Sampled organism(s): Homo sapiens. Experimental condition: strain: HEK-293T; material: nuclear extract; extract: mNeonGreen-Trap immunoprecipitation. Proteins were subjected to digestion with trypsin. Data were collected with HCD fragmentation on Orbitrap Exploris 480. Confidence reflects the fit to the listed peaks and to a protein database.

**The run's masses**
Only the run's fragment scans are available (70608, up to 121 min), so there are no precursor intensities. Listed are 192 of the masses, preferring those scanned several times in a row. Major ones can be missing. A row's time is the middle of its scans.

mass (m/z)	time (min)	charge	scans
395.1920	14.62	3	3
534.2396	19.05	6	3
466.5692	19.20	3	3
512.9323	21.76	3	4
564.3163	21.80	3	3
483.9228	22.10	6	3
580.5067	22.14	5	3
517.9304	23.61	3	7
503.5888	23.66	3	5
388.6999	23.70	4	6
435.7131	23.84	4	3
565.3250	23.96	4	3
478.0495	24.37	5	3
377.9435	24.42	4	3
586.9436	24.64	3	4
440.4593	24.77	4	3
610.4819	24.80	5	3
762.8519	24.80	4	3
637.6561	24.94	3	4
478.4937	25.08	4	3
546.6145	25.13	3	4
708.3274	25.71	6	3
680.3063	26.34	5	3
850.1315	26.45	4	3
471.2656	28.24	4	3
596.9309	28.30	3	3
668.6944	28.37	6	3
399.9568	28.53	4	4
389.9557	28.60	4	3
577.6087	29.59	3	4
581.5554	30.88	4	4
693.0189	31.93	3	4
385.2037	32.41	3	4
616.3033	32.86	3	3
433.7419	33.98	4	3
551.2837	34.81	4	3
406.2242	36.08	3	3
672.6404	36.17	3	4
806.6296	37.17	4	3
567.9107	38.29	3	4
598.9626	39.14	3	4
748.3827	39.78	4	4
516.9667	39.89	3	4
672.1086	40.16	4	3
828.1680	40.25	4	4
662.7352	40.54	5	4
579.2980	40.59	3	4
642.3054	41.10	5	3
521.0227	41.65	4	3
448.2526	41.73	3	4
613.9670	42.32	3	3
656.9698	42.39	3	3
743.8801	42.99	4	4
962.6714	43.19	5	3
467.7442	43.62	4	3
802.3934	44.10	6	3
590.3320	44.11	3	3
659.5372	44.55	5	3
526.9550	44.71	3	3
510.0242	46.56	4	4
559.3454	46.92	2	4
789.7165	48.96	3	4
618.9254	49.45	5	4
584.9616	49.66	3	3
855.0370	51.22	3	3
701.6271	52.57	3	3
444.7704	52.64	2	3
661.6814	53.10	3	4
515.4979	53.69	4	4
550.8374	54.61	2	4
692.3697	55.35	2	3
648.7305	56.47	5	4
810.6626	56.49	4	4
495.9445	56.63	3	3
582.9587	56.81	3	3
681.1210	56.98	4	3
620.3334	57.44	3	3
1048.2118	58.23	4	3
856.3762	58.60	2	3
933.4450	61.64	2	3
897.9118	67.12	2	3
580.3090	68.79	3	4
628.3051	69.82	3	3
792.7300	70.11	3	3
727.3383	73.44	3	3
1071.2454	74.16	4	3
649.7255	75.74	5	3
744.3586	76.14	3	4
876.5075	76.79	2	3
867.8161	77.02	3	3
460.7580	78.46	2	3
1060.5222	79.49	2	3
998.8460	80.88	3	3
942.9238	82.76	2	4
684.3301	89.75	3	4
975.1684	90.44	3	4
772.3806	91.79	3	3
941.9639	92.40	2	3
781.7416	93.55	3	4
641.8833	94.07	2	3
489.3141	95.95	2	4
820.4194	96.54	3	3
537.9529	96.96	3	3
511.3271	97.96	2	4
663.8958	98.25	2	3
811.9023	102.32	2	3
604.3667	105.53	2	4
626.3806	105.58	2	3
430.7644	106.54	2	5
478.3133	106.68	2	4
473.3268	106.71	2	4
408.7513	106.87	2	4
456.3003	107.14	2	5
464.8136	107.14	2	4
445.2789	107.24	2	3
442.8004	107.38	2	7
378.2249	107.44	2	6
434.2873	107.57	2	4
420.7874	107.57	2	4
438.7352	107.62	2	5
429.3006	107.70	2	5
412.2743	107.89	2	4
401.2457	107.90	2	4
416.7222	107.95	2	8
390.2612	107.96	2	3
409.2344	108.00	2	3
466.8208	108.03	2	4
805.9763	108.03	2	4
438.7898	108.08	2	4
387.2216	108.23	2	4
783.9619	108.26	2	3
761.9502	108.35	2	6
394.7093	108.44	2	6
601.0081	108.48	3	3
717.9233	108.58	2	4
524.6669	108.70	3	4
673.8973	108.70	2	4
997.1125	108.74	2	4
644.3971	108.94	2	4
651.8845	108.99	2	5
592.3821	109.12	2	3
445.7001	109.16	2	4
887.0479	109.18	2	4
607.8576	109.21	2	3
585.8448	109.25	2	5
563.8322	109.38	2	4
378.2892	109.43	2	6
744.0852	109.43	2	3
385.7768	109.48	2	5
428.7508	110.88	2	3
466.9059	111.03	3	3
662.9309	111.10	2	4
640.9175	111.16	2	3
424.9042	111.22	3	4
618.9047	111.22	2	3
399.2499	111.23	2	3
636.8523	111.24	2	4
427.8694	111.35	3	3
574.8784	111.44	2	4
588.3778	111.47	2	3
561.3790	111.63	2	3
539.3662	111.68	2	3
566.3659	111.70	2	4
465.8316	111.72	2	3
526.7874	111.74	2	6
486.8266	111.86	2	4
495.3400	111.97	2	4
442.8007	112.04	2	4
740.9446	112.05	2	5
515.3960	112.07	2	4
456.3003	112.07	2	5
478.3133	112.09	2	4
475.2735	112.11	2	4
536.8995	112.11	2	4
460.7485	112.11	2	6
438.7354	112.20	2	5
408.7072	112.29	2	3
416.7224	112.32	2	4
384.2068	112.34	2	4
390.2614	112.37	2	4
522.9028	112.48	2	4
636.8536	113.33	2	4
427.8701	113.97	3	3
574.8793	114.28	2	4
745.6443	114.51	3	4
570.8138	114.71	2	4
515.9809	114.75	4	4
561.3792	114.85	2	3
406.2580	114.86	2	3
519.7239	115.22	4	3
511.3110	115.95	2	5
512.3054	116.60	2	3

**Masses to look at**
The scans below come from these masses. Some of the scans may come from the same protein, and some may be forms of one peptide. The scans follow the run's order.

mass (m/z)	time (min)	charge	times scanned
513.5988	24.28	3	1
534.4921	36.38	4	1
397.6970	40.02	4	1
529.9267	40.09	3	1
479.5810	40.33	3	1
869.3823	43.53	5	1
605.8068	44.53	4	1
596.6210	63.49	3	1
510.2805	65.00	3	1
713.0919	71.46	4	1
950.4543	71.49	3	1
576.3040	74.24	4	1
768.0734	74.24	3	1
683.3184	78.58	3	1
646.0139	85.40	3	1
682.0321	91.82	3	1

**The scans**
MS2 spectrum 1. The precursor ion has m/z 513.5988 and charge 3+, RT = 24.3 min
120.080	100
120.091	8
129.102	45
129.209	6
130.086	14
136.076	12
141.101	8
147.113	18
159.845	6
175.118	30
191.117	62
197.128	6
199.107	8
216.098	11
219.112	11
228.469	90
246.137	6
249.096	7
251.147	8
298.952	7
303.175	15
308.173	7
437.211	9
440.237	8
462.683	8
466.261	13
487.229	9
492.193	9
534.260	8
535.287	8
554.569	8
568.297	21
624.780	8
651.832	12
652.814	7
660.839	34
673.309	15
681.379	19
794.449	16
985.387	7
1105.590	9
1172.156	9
Candidate sequences:
1. AFSQSSHLIQHQR | very strong
Protein: Zinc finger protein 3 (ZNF3, P17036)
Peak assignments: 175.118 is y1, 303.175 is y2, 440.237 is y3, 568.297 is y4, 681.379 is y5, 794.449 is y6, 466.261 is y7++, 1105.590 is y9, 660.839 is y11++, 219.112 is b2, 651.832 is y11-H2O++, 191.117 is a2, 216.098 is int SQ, 251.147 is int HL, 120.080 is imm(F)

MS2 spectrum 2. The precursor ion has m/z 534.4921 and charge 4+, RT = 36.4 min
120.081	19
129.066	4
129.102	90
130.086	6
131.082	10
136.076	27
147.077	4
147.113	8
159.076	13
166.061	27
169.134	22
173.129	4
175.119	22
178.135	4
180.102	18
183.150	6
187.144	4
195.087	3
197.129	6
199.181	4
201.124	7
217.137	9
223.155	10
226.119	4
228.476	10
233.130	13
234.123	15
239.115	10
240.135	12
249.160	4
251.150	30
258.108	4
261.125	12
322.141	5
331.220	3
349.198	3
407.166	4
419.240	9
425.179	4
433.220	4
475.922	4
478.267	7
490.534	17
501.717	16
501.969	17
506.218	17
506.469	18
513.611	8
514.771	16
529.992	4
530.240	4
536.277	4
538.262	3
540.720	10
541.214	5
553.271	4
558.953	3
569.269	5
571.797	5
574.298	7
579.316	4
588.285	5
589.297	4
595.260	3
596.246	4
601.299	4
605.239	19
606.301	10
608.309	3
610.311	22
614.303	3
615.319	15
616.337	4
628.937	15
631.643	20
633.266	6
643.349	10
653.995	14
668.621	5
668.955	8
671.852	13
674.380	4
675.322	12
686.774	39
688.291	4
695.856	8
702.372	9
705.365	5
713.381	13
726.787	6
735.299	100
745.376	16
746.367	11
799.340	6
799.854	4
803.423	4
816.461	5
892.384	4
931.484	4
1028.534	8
Candidate sequences:
1. IHTGEKPYACNECGKAFSR with an aluminium ion in place of three protons (+23.958 Da) (unlocalised) | weak
Protein: Zinc finger protein 3 (ZNF3, P17036), if the peptide is right
Peak assignments: 175.119 is y1, 605.239 is y11++, 686.774 is y12++, 735.299 is y13++, 490.534 is y13+++, 799.340 is y14++, 892.384 is y16++, 595.260 is y16+++, 628.937 is y17+++, 506.218 is y18++++, 251.150 is b2, 538.262 is b5, 726.787 is b13-H2O++, 223.155 is a2, 529.992 is prec-H2O++++, 530.240 is prec-NH3++++, 425.179 is int HTGE, 120.081 is imm(F), 136.076 is imm(Y), 506.469 is y18++++ M+1

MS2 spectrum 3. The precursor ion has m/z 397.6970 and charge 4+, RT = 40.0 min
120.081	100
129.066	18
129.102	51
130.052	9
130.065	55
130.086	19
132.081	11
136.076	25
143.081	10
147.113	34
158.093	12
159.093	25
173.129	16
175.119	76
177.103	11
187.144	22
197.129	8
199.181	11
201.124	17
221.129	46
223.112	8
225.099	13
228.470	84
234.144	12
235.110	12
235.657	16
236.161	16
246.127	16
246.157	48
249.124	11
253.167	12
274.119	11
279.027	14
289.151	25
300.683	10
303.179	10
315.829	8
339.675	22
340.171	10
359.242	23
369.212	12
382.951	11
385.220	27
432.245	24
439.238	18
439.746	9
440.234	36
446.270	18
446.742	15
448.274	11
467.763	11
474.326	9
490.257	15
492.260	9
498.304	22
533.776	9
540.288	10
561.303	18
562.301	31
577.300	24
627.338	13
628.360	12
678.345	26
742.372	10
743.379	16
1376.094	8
Candidate sequences:
1. TFSWSSTLTHHQR | very strong
Protein: Zinc finger protein 3 (ZNF3, P17036)
Peak assignments: 175.119 is y1, 303.179 is y2, 440.234 is y3, 577.300 is y4, 289.151 is y4++, 678.345 is y5, 339.675 is y5++, 446.742 is y7++, 490.257 is y8++, 533.776 is y9++, 249.124 is b2, 158.093 is y1-NH3, 221.129 is a2, 120.081 is imm(F), 159.093 is imm(W)

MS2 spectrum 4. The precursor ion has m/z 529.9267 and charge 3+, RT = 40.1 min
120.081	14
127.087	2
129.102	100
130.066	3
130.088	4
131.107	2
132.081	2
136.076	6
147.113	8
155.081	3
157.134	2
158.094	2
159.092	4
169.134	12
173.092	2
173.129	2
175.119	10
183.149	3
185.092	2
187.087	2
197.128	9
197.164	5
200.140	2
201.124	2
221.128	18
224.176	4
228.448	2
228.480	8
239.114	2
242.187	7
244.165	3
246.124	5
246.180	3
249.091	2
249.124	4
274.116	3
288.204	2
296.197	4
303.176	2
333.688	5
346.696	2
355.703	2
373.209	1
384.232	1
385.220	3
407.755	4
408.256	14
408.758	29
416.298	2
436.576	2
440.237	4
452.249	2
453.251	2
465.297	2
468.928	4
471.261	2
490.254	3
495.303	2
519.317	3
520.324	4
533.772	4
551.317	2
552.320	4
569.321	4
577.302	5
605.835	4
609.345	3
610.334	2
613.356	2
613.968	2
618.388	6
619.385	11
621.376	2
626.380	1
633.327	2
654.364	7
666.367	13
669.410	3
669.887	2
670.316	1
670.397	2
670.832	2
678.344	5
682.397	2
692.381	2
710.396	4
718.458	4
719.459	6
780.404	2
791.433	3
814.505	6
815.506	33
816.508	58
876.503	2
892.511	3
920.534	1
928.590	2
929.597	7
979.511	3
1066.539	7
The same neutral mass as scan 3, in a different charge state and at about the same time. The peaks in common include scan 3's b2, y1, y2, y3, y4, y5, y8++ and y9++.
Candidate sequences:
1. TFSWSSTLTHHQR | strong
Protein: Zinc finger protein 3 (ZNF3, P17036)
Peak assignments: 175.119 is y1, 303.176 is y2, 440.237 is y3, 577.302 is y4, 678.344 is y5, 791.433 is y6, 979.511 is y8, 490.254 is y8++, 1066.539 is y9, 533.772 is y9++, 670.316 is y11++, 249.124 is b2, 158.094 is y1-NH3, 221.128 is a2, 120.081 is imm(F), 159.092 is imm(W)
Probable co-eluting peptide: RLPGANTPLPGLSHR/3 at m/z 529.30, with 495.303 is b5, 609.345 is b6, 666.367 is y6, 710.396 is b7, 876.503 is y8, 920.534 is b9

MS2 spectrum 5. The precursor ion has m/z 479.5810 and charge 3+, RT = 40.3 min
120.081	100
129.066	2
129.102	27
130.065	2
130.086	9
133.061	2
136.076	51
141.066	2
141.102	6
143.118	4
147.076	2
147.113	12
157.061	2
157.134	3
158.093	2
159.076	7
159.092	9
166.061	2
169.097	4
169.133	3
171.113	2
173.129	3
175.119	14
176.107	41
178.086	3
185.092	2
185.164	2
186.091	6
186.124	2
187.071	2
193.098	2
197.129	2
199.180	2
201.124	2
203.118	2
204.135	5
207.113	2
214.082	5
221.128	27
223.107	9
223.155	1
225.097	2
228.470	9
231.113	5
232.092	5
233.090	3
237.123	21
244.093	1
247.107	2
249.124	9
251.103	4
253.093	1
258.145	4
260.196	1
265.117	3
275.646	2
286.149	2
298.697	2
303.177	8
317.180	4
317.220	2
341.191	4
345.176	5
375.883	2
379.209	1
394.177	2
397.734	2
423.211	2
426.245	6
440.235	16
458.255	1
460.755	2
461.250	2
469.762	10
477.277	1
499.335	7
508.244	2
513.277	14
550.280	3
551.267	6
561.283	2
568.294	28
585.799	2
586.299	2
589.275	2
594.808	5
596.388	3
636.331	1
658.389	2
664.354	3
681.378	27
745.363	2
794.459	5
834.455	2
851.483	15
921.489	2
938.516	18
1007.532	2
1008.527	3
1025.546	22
Candidate sequences:
1. FTYSSGLIQHQR | very strong
Protein: Zinc finger protein 3 (ZNF3, P17036)
Peak assignments: 175.119 is y1, 303.177 is y2, 440.235 is y3, 568.294 is y4, 681.378 is y5, 341.191 is y5++, 794.459 is y6, 397.734 is y6++, 851.483 is y7, 426.245 is y7++, 938.516 is y8, 469.762 is y8++, 1025.546 is y9, 513.277 is y9++, 594.808 is y10++, 249.124 is b2, 158.093 is y1-NH3, 286.149 is y2-NH3, 423.211 is y3-NH3, 550.280 is y4-H2O, 551.267 is y4-NH3, 664.354 is y5-NH3, 834.455 is y7-NH3, 921.489 is y8-NH3, 460.755 is y8-H2O++, 461.250 is y8-NH3++, 1007.532 is y9-H2O, 1008.527 is y9-NH3, 585.799 is y10-H2O++, 586.299 is y10-NH3++, 636.331 is y11-H2O++, 231.113 is b2-H2O, 394.177 is b3-H2O, 221.128 is a2, 143.118 is int GL-CO, 171.113 is int GL, 214.082 is int SSG-H2O, 223.107 is int YS-CO, 232.092 is int SSG, 233.090 is int YS-H2O, 237.123 is int TY-CO, 247.107 is int TY-H2O, 251.103 is int YS, 258.145 is int SGL, 265.117 is int TY, 345.176 is int SSGL, 379.209 is int IQH, 120.081 is imm(F), 136.076 is imm(Y)

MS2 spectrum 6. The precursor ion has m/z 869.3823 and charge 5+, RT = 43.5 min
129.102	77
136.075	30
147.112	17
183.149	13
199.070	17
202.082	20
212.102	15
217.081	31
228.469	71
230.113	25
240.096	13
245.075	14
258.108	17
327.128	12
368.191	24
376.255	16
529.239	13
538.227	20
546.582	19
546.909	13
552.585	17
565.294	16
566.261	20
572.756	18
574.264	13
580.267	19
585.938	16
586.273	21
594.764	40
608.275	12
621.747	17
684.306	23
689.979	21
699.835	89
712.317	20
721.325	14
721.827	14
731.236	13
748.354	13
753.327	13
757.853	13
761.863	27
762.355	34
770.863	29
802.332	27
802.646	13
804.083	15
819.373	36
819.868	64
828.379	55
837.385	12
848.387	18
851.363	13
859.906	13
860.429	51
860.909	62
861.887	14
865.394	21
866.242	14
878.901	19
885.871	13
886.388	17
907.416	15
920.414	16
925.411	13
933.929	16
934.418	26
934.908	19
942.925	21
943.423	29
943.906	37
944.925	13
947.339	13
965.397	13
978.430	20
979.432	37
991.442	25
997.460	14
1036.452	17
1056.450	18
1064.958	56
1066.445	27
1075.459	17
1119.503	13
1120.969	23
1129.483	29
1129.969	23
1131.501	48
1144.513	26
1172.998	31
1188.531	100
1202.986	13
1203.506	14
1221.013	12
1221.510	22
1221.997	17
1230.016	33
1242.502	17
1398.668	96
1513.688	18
Candidate sequences:
1. QEKPVNGEDKGDSGVDTQNSEGNADEEDPLGPNCYYDKTK | very strong
Protein: Protein LSM14 homolog A (LSM14A, Q8ND56)
Peak assignments: 147.112 is y1, 376.255 is y3, 920.414 is y7, 1131.501 is y9, 566.261 is y9++, 1188.531 is y10, 594.764 is y10++, 1398.668 is y12, 699.835 is y12++, 1513.688 is y13, 886.388 is y15++, 943.906 is y16++, 979.432 is y17++, 1036.452 is y18++, 1064.958 is y19++, 1129.483 is y20++, 753.327 is y20+++, 1172.998 is y21++, 1230.016 is y22++, 258.108 is b2, 997.460 is b9, 721.325 is b14++, 770.863 is b15++, 828.379 is b16++, 552.585 is b16+++, 878.901 is b17++, 586.273 is b17+++, 942.925 is b18++, 129.102 is y1-H2O, 748.354 is y13-H2O++, 934.908 is y16-H2O++, 1056.450 is y19-NH3++, 1120.969 is y20-NH3++, 1221.013 is y22-H2O++, 1221.510 is y22-NH3++, 240.096 is b2-H2O, 368.191 is b3-H2O, 565.294 is b5-NH3, 865.394 is b8-NH3, 684.306 is b13-NH3++, 712.317 is b14-H2O++, 761.863 is b15-H2O++, 762.355 is b15-NH3++, 819.373 is b16-H2O++, 819.868 is b16-NH3++, 933.929 is b18-H2O++, 934.418 is b18-NH3++, 991.442 is b19-NH3++, 230.113 is a2, 199.070 is int DT-H2O, 202.082 is int NS, 212.102 is int PN, 217.081 is int DT, 245.075 is int ED, 136.075 is imm(Y), 721.827 is b14++ M+1, 943.423 is b18++ M+1

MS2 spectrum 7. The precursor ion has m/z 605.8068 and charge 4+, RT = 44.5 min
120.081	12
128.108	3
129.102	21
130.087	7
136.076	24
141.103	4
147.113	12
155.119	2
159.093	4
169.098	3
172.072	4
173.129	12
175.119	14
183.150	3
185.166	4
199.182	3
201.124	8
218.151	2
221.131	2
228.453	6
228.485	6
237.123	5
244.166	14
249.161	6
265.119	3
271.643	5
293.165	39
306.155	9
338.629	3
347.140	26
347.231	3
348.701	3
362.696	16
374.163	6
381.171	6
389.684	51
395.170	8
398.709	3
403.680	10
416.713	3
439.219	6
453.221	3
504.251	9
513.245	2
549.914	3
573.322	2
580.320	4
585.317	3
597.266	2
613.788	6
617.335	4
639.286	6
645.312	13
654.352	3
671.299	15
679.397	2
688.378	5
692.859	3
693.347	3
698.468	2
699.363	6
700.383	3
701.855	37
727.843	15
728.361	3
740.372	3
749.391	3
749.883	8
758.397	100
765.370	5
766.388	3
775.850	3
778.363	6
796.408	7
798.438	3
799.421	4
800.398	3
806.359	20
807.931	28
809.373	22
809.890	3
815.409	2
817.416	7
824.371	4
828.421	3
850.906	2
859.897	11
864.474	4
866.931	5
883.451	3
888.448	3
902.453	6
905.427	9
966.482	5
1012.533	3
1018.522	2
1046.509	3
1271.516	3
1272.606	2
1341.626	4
Candidate sequences:
1. RETMRPSSRVALMVLC[Trioxidation]ETHR | very weak
Protein: Histone-lysine N-methyltransferase EHMT2 (EHMT2, Q96KQ7), if the peptide is right
Peak assignments: 175.119 is y1, 271.643 is y4++, 347.140 is y5++, 806.359 is y6, 403.680 is y6++, 905.427 is y7, 453.221 is y7++, 758.397 is b13++, 807.931 is b14++, 864.474 is b15++, 338.629 is y5-NH3++, 395.170 is y6-NH3++, 749.391 is b13-H2O++, 749.883 is b13-NH3++, 799.421 is b14-NH3++, 1046.509 is b18-NH3++

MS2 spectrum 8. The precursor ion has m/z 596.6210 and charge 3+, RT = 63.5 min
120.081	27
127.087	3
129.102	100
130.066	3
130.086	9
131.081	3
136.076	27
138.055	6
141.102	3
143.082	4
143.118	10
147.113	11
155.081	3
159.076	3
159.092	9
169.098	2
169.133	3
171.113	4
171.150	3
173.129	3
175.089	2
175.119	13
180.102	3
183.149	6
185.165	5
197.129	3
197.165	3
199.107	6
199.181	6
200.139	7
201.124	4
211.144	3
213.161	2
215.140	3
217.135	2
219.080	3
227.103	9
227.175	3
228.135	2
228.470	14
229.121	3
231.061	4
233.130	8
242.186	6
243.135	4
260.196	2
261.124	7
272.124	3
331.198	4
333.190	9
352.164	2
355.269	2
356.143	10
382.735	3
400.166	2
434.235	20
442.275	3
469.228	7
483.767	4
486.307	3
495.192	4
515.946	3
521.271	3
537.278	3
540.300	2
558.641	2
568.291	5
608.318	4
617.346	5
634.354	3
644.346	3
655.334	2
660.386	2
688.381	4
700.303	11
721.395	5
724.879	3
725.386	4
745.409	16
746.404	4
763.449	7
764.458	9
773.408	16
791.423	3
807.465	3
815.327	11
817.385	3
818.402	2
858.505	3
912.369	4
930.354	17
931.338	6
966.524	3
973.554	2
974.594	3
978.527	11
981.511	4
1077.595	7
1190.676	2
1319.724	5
Candidate sequences:
1. KLLMMAGIDDCYTSAR | very strong
Protein: Small ribosomal subunit protein uS5 (RPS2, P15880)
Peak assignments: 175.119 is y1, 333.190 is y3, 434.235 is y4, 700.303 is y6, 815.327 is y7, 930.354 is y8, 242.186 is b2, 355.269 is b3, 486.307 is b4, 617.346 is b5, 688.381 is b6, 745.409 is b7, 858.505 is b8, 912.369 is y8-H2O, 169.133 is b3-H2O++, 136.076 is imm(Y)

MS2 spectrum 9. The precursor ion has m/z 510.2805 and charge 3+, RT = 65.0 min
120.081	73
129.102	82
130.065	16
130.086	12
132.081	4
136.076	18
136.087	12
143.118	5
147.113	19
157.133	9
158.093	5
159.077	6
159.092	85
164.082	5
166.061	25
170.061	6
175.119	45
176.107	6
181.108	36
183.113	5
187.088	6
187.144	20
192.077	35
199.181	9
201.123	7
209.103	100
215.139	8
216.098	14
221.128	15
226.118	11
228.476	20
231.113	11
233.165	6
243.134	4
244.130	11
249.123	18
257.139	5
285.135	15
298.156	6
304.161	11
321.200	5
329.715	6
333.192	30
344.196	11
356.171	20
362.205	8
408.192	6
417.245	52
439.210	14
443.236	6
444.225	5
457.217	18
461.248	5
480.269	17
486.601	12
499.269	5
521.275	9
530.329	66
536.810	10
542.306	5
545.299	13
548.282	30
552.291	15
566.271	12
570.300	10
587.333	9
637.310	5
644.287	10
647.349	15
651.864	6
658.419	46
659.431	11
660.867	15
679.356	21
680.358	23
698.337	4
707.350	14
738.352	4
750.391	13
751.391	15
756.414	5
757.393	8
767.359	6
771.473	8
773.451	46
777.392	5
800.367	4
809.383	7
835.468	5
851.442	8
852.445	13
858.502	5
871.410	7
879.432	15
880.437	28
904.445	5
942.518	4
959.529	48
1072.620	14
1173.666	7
Candidate sequences:
1. AHFTIWDKLLER | very strong
Protein: Large ribosomal subunit protein mL39 (MRPL39, Q9NYK5)
Peak assignments: 175.119 is y1, 304.161 is y2, 417.245 is y3, 530.329 is y4, 658.419 is y5, 329.715 is y5++, 773.451 is y6, 959.529 is y7, 480.269 is y7++, 1072.620 is y8, 536.810 is y8++, 1173.666 is y9, 587.333 is y9++, 660.867 is y10++, 486.601 is y11+++, 209.103 is b2, 356.171 is b3, 457.217 is b4, 570.300 is b5, 871.410 is b7, 158.093 is y1-NH3, 321.200 is y5-NH3++, 756.414 is y6-NH3, 651.864 is y10-H2O++, 439.210 is b4-H2O, 552.291 is b5-H2O, 548.282 is b9-NH3++, 181.108 is a2, 542.306 is a5, 187.144 is int TI-CO, 215.139 is int TI, 221.128 is int FT-CO, 231.113 is int FT-H2O, 243.134 is int LE, 244.130 is int DK, 249.123 is int FT, 257.139 is int HF-CO, 285.135 is int HF, 344.196 is int FTI-H2O, 362.205 is int FTI, 499.269 is int HFTI, 120.081 is imm(F), 159.092 is imm(W)

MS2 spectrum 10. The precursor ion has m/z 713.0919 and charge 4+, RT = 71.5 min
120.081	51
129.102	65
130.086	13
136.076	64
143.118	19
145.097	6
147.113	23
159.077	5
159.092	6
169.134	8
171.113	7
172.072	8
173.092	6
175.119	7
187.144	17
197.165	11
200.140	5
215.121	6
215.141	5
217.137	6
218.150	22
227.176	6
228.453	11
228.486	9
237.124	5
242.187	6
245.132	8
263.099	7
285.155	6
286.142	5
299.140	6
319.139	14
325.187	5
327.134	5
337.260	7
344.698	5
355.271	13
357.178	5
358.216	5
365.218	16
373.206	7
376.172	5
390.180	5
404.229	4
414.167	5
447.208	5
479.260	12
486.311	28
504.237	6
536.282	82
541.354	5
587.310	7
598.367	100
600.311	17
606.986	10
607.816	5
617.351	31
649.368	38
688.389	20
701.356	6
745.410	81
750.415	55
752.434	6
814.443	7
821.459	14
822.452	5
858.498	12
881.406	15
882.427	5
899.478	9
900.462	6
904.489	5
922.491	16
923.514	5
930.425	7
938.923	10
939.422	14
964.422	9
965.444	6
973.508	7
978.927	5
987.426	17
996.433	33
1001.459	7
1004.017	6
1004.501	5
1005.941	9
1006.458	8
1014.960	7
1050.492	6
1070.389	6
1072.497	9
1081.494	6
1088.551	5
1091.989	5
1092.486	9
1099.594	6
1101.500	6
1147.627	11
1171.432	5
Candidate sequences:
1. KLLMM[Oxidation]AGID[Dehydrated]DCYTSARGCTATLGNFAK | very weak
2. KLLMM[Oxidation]AGIDD[Dehydrated]CYTSARGCTATLGNFAK | very weak
3. KLLMM[Oxidation]AGIDDCYT[Dehydrated]SARGCTATLGNFAK | very weak
4. KLLMM[Oxidation]AGIDDCYTS[Dehydrated]ARGCTATLGNFAK | very weak
Protein: Small ribosomal subunit protein uS5 (RPS2, P15880)
Peak assignments for the first candidate: 147.113 is y1, 218.150 is y2, 365.218 is y3, 479.260 is y4, 536.282 is y5, 649.368 is y6, 325.187 is y6++, 750.415 is y7, 821.459 is y8, 922.491 is y9, 882.427 is y17++, 242.187 is b2, 355.271 is b3, 486.311 is b4, 964.422 is b18++, 1014.960 is b19++, 129.102 is y1-H2O, 130.086 is y1-NH3, 200.140 is y2-H2O, 904.489 is y9-H2O, 337.260 is b3-H2O, 169.134 is b3-H2O++, 1005.941 is b19-H2O++, 1091.989 is b21-H2O++, 1092.486 is b21-NH3++, 285.155 is int LGN, 319.139 is int GNF, 358.216 is int LLM, 390.180 is int GNFA, 120.081 is imm(F), 136.076 is imm(Y)

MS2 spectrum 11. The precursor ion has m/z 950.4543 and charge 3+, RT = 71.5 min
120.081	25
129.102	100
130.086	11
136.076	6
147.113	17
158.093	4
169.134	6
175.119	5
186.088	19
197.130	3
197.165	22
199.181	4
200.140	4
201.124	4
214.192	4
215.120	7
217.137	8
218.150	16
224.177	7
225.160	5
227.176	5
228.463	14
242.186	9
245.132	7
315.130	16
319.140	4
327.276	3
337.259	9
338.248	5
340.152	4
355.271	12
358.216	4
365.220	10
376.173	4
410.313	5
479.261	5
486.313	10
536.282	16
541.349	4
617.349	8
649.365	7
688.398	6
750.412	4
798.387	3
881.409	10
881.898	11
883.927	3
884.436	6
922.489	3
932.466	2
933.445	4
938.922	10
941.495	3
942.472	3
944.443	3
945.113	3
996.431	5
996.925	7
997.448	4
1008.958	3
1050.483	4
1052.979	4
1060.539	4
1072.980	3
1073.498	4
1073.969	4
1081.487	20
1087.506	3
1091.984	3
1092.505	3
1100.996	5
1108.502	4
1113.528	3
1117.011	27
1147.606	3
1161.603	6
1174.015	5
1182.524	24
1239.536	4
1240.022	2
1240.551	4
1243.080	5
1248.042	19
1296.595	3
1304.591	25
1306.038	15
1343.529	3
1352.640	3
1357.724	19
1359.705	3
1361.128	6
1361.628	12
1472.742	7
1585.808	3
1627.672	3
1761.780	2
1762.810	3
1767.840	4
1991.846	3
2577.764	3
Candidate sequences:
1. KLLMM[Oxidation]AGIDDCYT[Dehydrated]SARGCTATLGNFAK | very weak
2. KLLMM[Oxidation]AGIDDCYTS[Dehydrated]ARGCTATLGNFAK | very weak
3. KLLMM[Oxidation]AGID[Dehydrated]DCYTSARGCTATLGNFAK | very weak
4. KLLMM[Oxidation]AGIDD[Dehydrated]CYTSARGCTATLGNFAK | very weak
Protein: Small ribosomal subunit protein uS5 (RPS2, P15880), if the peptide is right
Peak assignments for the first candidate: 147.113 is y1, 218.150 is y2, 365.220 is y3, 479.261 is y4, 536.282 is y5, 649.365 is y6, 750.412 is y7, 922.489 is y9, 1073.498 is y21++, 1182.524 is y23++, 1248.042 is y24++, 1304.591 is y25++, 1361.128 is y26++, 242.186 is b2, 355.271 is b3, 486.313 is b4, 1767.840 is b16, 1050.483 is b20++, 1100.996 is b21++, 1243.080 is b24++, 129.102 is y1-H2O, 130.086 is y1-NH3, 200.140 is y2-H2O, 201.124 is y2-NH3, 1174.015 is y23-NH3++, 1239.536 is y24-NH3++, 1352.640 is y26-NH3++, 224.177 is b2-H2O, 225.160 is b2-NH3, 337.259 is b3-H2O, 338.248 is b3-NH3, 169.134 is b3-H2O++, 1087.506 is b10-NH3, 1091.984 is b21-H2O++, 214.192 is a2, 327.276 is a3, 944.443 is prec-H2O+++, 319.140 is int GNF, 358.216 is int LLM, 120.081 is imm(F), 136.076 is imm(Y), 1361.628 is y26++ M+1

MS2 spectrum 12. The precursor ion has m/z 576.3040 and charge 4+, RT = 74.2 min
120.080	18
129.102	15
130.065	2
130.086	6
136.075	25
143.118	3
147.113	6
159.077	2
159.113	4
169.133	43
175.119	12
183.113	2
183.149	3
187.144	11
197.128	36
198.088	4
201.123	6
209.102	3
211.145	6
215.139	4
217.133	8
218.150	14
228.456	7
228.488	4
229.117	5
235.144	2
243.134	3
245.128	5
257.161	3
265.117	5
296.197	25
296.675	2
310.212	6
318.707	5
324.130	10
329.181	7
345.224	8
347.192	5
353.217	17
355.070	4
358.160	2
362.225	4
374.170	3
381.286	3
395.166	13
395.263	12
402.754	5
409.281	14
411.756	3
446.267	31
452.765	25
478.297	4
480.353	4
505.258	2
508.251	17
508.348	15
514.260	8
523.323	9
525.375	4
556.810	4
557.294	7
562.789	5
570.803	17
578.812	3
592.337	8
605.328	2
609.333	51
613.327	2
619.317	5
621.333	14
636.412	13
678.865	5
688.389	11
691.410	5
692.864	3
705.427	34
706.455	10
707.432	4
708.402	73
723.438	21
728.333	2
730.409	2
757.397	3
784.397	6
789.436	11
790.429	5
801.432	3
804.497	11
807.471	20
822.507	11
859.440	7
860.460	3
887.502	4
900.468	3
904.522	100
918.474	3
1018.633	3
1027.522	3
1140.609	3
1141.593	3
Candidate sequences:
1. DAHALIYKDLPFETLEVEAK | very strong
Protein: Large ribosomal subunit protein mL39 (MRPL39, Q9NYK5)
Peak assignments: 147.113 is y1, 218.150 is y2, 347.192 is y3, 446.267 is y4, 688.389 is y6, 789.436 is y7, 918.474 is y8, 324.130 is b3, 395.166 is b4, 198.088 is b4++, 508.251 is b5, 621.333 is b6, 784.397 is b7, 1027.522 is b9, 514.260 is b9++, 1140.609 is b10, 570.803 is b10++, 692.864 is b12++, 757.397 is b13++, 505.258 is b13+++, 129.102 is y1-H2O, 130.086 is y1-NH3, 201.123 is y2-NH3, 329.181 is y3-H2O, 557.294 is y5-H2O, 900.468 is y8-H2O, 159.077 is a2, 358.160 is int EVE, 374.170 is int PFE, 120.080 is imm(F), 136.075 is imm(Y)
Probable co-eluting peptide: IPVVVQSVPVVYTAVR/3 at m/z 576.01, with 175.119 is y1, 211.145 is b2, 310.212 is b3, 345.224 is y3, 409.281 is b4, 508.348 is b5, 609.333 is y5, 636.412 is b6, 708.402 is y6, 723.438 is b7, 807.471 is y7, 822.507 is b8, 904.522 is y8, 1018.633 is b10

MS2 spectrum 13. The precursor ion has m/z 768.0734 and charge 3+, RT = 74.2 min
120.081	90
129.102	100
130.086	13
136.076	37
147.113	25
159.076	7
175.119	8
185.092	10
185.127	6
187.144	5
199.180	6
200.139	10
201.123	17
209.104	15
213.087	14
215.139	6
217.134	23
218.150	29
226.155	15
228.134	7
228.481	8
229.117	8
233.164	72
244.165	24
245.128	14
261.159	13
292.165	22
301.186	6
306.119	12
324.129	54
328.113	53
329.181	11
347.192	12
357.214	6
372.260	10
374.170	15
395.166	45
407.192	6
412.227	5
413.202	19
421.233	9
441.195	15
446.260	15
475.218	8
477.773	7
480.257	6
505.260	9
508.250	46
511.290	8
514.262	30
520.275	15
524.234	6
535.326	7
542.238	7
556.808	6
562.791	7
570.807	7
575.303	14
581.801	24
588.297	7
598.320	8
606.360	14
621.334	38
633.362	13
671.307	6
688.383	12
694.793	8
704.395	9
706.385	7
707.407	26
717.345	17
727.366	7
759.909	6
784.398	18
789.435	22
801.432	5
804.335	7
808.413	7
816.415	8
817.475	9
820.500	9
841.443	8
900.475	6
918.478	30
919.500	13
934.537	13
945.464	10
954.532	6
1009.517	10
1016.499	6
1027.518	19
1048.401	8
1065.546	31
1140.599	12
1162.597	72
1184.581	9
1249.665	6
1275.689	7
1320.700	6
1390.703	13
The same neutral mass as scan 12, in a different charge state and at about the same time. Shared peaks include scan 12's b10++, y1, y2, y3, y4, y6, y7 and y8.
Candidate sequences:
1. DAHALIYKDLPFETLEVEAK | very strong
Protein: Large ribosomal subunit protein mL39 (MRPL39, Q9NYK5)
Peak assignments: 147.113 is y1, 218.150 is y2, 347.192 is y3, 446.260 is y4, 575.303 is y5, 688.383 is y6, 789.435 is y7, 918.478 is y8, 1065.546 is y9, 1162.597 is y10, 581.801 is y10++, 1275.689 is y11, 1390.703 is y12, 759.909 is y13++, 841.443 is y14++, 954.532 is y16++, 324.129 is b3, 395.166 is b4, 508.250 is b5, 621.334 is b6, 784.398 is b7, 1027.518 is b9, 514.262 is b9++, 1140.599 is b10, 570.807 is b10++, 129.102 is y1-H2O, 130.086 is y1-NH3, 200.139 is y2-H2O, 201.123 is y2-NH3, 329.181 is y3-H2O, 900.475 is y8-H2O, 306.119 is b3-H2O, 1009.517 is b9-H2O, 505.260 is b9-H2O++, 159.076 is a2, 480.257 is a5, 185.127 is int AL, 187.144 is int TL-CO, 209.104 is int AH, 215.139 is int TL, 217.134 is int PF-CO, 229.117 is int DL, 245.128 is int PF, 292.165 is int YK, 357.214 is int KDL, 374.170 is int PFE, 407.192 is int YKD, 475.218 is int PFET, 520.275 is int IYKD, 717.345 is int PFETLE, 120.081 is imm(F), 136.076 is imm(Y)
Probable co-eluting peptide: FIPDDITFDDEPKDVASEVNLTAYKPK/4 at m/z 767.63, with 244.165 is y2, 261.159 is b2, 372.260 is y3, 535.326 is y4, 606.360 is y5, 707.407 is y6, 934.537 is y8

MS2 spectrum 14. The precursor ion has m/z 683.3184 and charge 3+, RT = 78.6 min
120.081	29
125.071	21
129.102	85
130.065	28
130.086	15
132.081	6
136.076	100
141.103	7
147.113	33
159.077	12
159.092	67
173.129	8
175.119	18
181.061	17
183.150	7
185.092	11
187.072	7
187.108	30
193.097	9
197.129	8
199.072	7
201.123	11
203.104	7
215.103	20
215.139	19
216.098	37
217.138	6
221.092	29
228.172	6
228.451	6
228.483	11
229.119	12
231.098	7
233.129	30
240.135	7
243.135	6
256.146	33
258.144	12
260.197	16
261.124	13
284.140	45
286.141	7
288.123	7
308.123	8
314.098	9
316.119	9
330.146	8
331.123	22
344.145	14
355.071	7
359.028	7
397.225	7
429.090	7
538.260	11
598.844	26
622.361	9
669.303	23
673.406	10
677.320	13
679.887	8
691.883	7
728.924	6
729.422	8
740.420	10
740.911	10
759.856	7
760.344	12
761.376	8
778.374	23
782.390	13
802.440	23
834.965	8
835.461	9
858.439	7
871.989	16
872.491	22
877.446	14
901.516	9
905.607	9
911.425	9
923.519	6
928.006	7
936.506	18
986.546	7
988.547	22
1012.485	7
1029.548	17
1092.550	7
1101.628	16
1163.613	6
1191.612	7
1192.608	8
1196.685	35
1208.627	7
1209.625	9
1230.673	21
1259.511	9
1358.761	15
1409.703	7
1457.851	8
Candidate sequences:
1. TGEELGFDYGDRFWDIK | strong
Protein: Histone-lysine N-methyltransferase EHMT2 (EHMT2, Q96KQ7)
Peak assignments: 147.113 is y1, 260.197 is y2, 759.856 is y12++, 159.077 is b2, 288.123 is b3, 129.102 is y1-H2O, 130.086 is y1-NH3, 677.320 is prec-H2O+++, 120.081 is imm(F), 136.076 is imm(Y), 159.092 is imm(W)
Probable co-eluting peptide: YGSPYPWPLNHILAYQK/3 at m/z 683.02, with 221.092 is b2, 308.123 is b3, 622.361 is y5, 986.546 is y8, 1196.685 is y10

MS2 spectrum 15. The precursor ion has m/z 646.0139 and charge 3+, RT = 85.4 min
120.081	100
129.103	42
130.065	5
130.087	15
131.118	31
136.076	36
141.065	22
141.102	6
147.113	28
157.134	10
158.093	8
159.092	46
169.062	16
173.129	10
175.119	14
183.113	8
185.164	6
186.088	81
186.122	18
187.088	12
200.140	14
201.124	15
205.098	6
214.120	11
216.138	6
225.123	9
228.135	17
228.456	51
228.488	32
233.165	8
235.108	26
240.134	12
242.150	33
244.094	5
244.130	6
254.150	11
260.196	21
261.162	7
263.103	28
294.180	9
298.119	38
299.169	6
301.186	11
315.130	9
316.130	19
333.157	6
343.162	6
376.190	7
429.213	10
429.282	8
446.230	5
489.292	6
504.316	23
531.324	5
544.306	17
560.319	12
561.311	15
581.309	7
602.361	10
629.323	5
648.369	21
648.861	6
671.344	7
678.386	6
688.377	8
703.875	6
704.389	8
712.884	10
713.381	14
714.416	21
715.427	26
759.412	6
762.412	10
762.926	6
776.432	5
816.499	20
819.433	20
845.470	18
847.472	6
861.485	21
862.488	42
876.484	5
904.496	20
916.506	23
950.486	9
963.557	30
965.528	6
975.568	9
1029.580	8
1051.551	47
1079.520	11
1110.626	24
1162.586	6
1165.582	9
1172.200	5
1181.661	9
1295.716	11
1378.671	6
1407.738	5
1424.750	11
Candidate sequences:
1. ANINVENAFFTLARDIK | very strong
Protein: Ras-related protein Rab-8A (RAB8A, P61006)
Peak assignments: 147.113 is y1, 260.196 is y2, 531.324 is y4, 602.361 is y5, 816.499 is y7, 963.557 is y8, 1110.626 is y9, 1181.661 is y10, 1295.716 is y11, 648.369 is y11++, 1424.750 is y12, 712.884 is y12++, 762.412 is y13++, 819.433 is y14++, 186.088 is b2, 299.169 is b3, 129.103 is y1-H2O, 130.087 is y1-NH3, 1407.738 is y12-NH3, 703.875 is y12-H2O++, 169.062 is b2-NH3, 158.093 is a2, 315.130 is int ENA, 333.157 is int NAF, 343.162 is int NVE, 120.081 is imm(F), 713.381 is y12++ M+1

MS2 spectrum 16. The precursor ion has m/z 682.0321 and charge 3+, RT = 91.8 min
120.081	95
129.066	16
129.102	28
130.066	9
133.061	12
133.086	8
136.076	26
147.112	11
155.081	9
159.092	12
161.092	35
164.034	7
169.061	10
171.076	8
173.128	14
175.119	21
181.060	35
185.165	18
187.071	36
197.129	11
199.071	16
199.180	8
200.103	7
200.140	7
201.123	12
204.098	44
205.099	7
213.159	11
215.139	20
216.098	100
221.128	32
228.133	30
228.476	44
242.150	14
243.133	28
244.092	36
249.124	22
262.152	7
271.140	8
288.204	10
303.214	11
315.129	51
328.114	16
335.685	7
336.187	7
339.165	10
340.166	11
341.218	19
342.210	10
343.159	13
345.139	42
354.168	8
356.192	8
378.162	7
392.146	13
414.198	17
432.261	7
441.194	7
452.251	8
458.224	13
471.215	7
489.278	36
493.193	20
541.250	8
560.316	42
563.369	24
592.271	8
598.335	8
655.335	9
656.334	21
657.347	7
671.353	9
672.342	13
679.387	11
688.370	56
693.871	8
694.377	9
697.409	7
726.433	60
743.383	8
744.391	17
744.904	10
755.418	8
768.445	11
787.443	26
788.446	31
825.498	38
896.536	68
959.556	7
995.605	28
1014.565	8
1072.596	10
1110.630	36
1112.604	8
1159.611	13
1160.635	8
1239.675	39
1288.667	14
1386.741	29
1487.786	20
Candidate sequences:
1. SQELVTFEDVAVYFIRK | very strong
Protein: Zinc finger protein 3 (ZNF3, P17036)
Peak assignments: 147.112 is y1, 303.214 is y2, 563.369 is y4, 726.433 is y5, 825.498 is y6, 896.536 is y7, 995.605 is y8, 1110.630 is y9, 1239.675 is y10, 1386.741 is y11, 693.871 is y11++, 1487.786 is y12, 744.391 is y12++, 216.098 is b2, 345.139 is b3, 458.224 is b4, 129.102 is y1-H2O, 200.140 is y3-NH3++, 199.071 is b2-NH3, 328.114 is b3-NH3, 441.194 is b4-NH3, 392.146 is int FED, 493.193 is int TFED, 120.081 is imm(F), 136.076 is imm(Y), 694.377 is y11++ M+1

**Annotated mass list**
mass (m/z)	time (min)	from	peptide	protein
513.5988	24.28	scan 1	AFSQSSHLIQHQR	ZNF3
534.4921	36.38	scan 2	IHTGEKPYACNECGKAFSR with an aluminium ion in place of three protons (+23.958 Da) (unlocalised) (only a guess)	ZNF3, if the peptide is right
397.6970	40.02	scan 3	TFSWSSTLTHHQR	ZNF3
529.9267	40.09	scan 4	TFSWSSTLTHHQR	ZNF3
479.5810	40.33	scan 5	FTYSSGLIQHQR	ZNF3
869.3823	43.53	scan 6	QEKPVNGEDKGDSGVDTQNSEGNADEEDPLGPNCYYDKTK	LSM14A
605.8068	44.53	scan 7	RETMRPSSRVALMVLC[Trioxidation]ETHR (only a guess)	EHMT2, if the peptide is right
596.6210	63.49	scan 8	KLLMMAGIDDCYTSAR	RPS2
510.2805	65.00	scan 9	AHFTIWDKLLER	MRPL39
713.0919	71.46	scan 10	KLLMM[Oxidation]AGID[Dehydrated]DCYTSARGCTATLGNFAK (site uncertain)	RPS2
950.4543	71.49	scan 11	KLLMM[Oxidation]AGIDDCYT[Dehydrated]SARGCTATLGNFAK (only a guess)	RPS2, if the peptide is right
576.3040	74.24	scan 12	DAHALIYKDLPFETLEVEAK	MRPL39
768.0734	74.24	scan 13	DAHALIYKDLPFETLEVEAK	MRPL39
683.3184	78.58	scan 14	TGEELGFDYGDRFWDIK	EHMT2
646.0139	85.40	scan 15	ANINVENAFFTLARDIK	RAB8A
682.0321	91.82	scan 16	SQELVTFEDVAVYFIRK	ZNF3

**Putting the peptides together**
- Scans 1, 3, 4, 5 and 16: 4 peptides of Zinc finger protein 3 (ZNF3, P17036). These scans cover residues 47-63, 236-248, 292-304 and 377-388 of its 446 residues. Scan 2 may belong here too.
- Scans 8 and 10: 2 peptides of Small ribosomal subunit protein uS5 (RPS2, P15880). These scans cover residues 212-238 of its 293 residues. Scan 11 may belong here too.
- Scans 9, 12 and 13: 2 peptides of Large ribosomal subunit protein mL39 (MRPL39, Q9NYK5). These scans cover residues 205-224 and 308-319 of its 338 residues.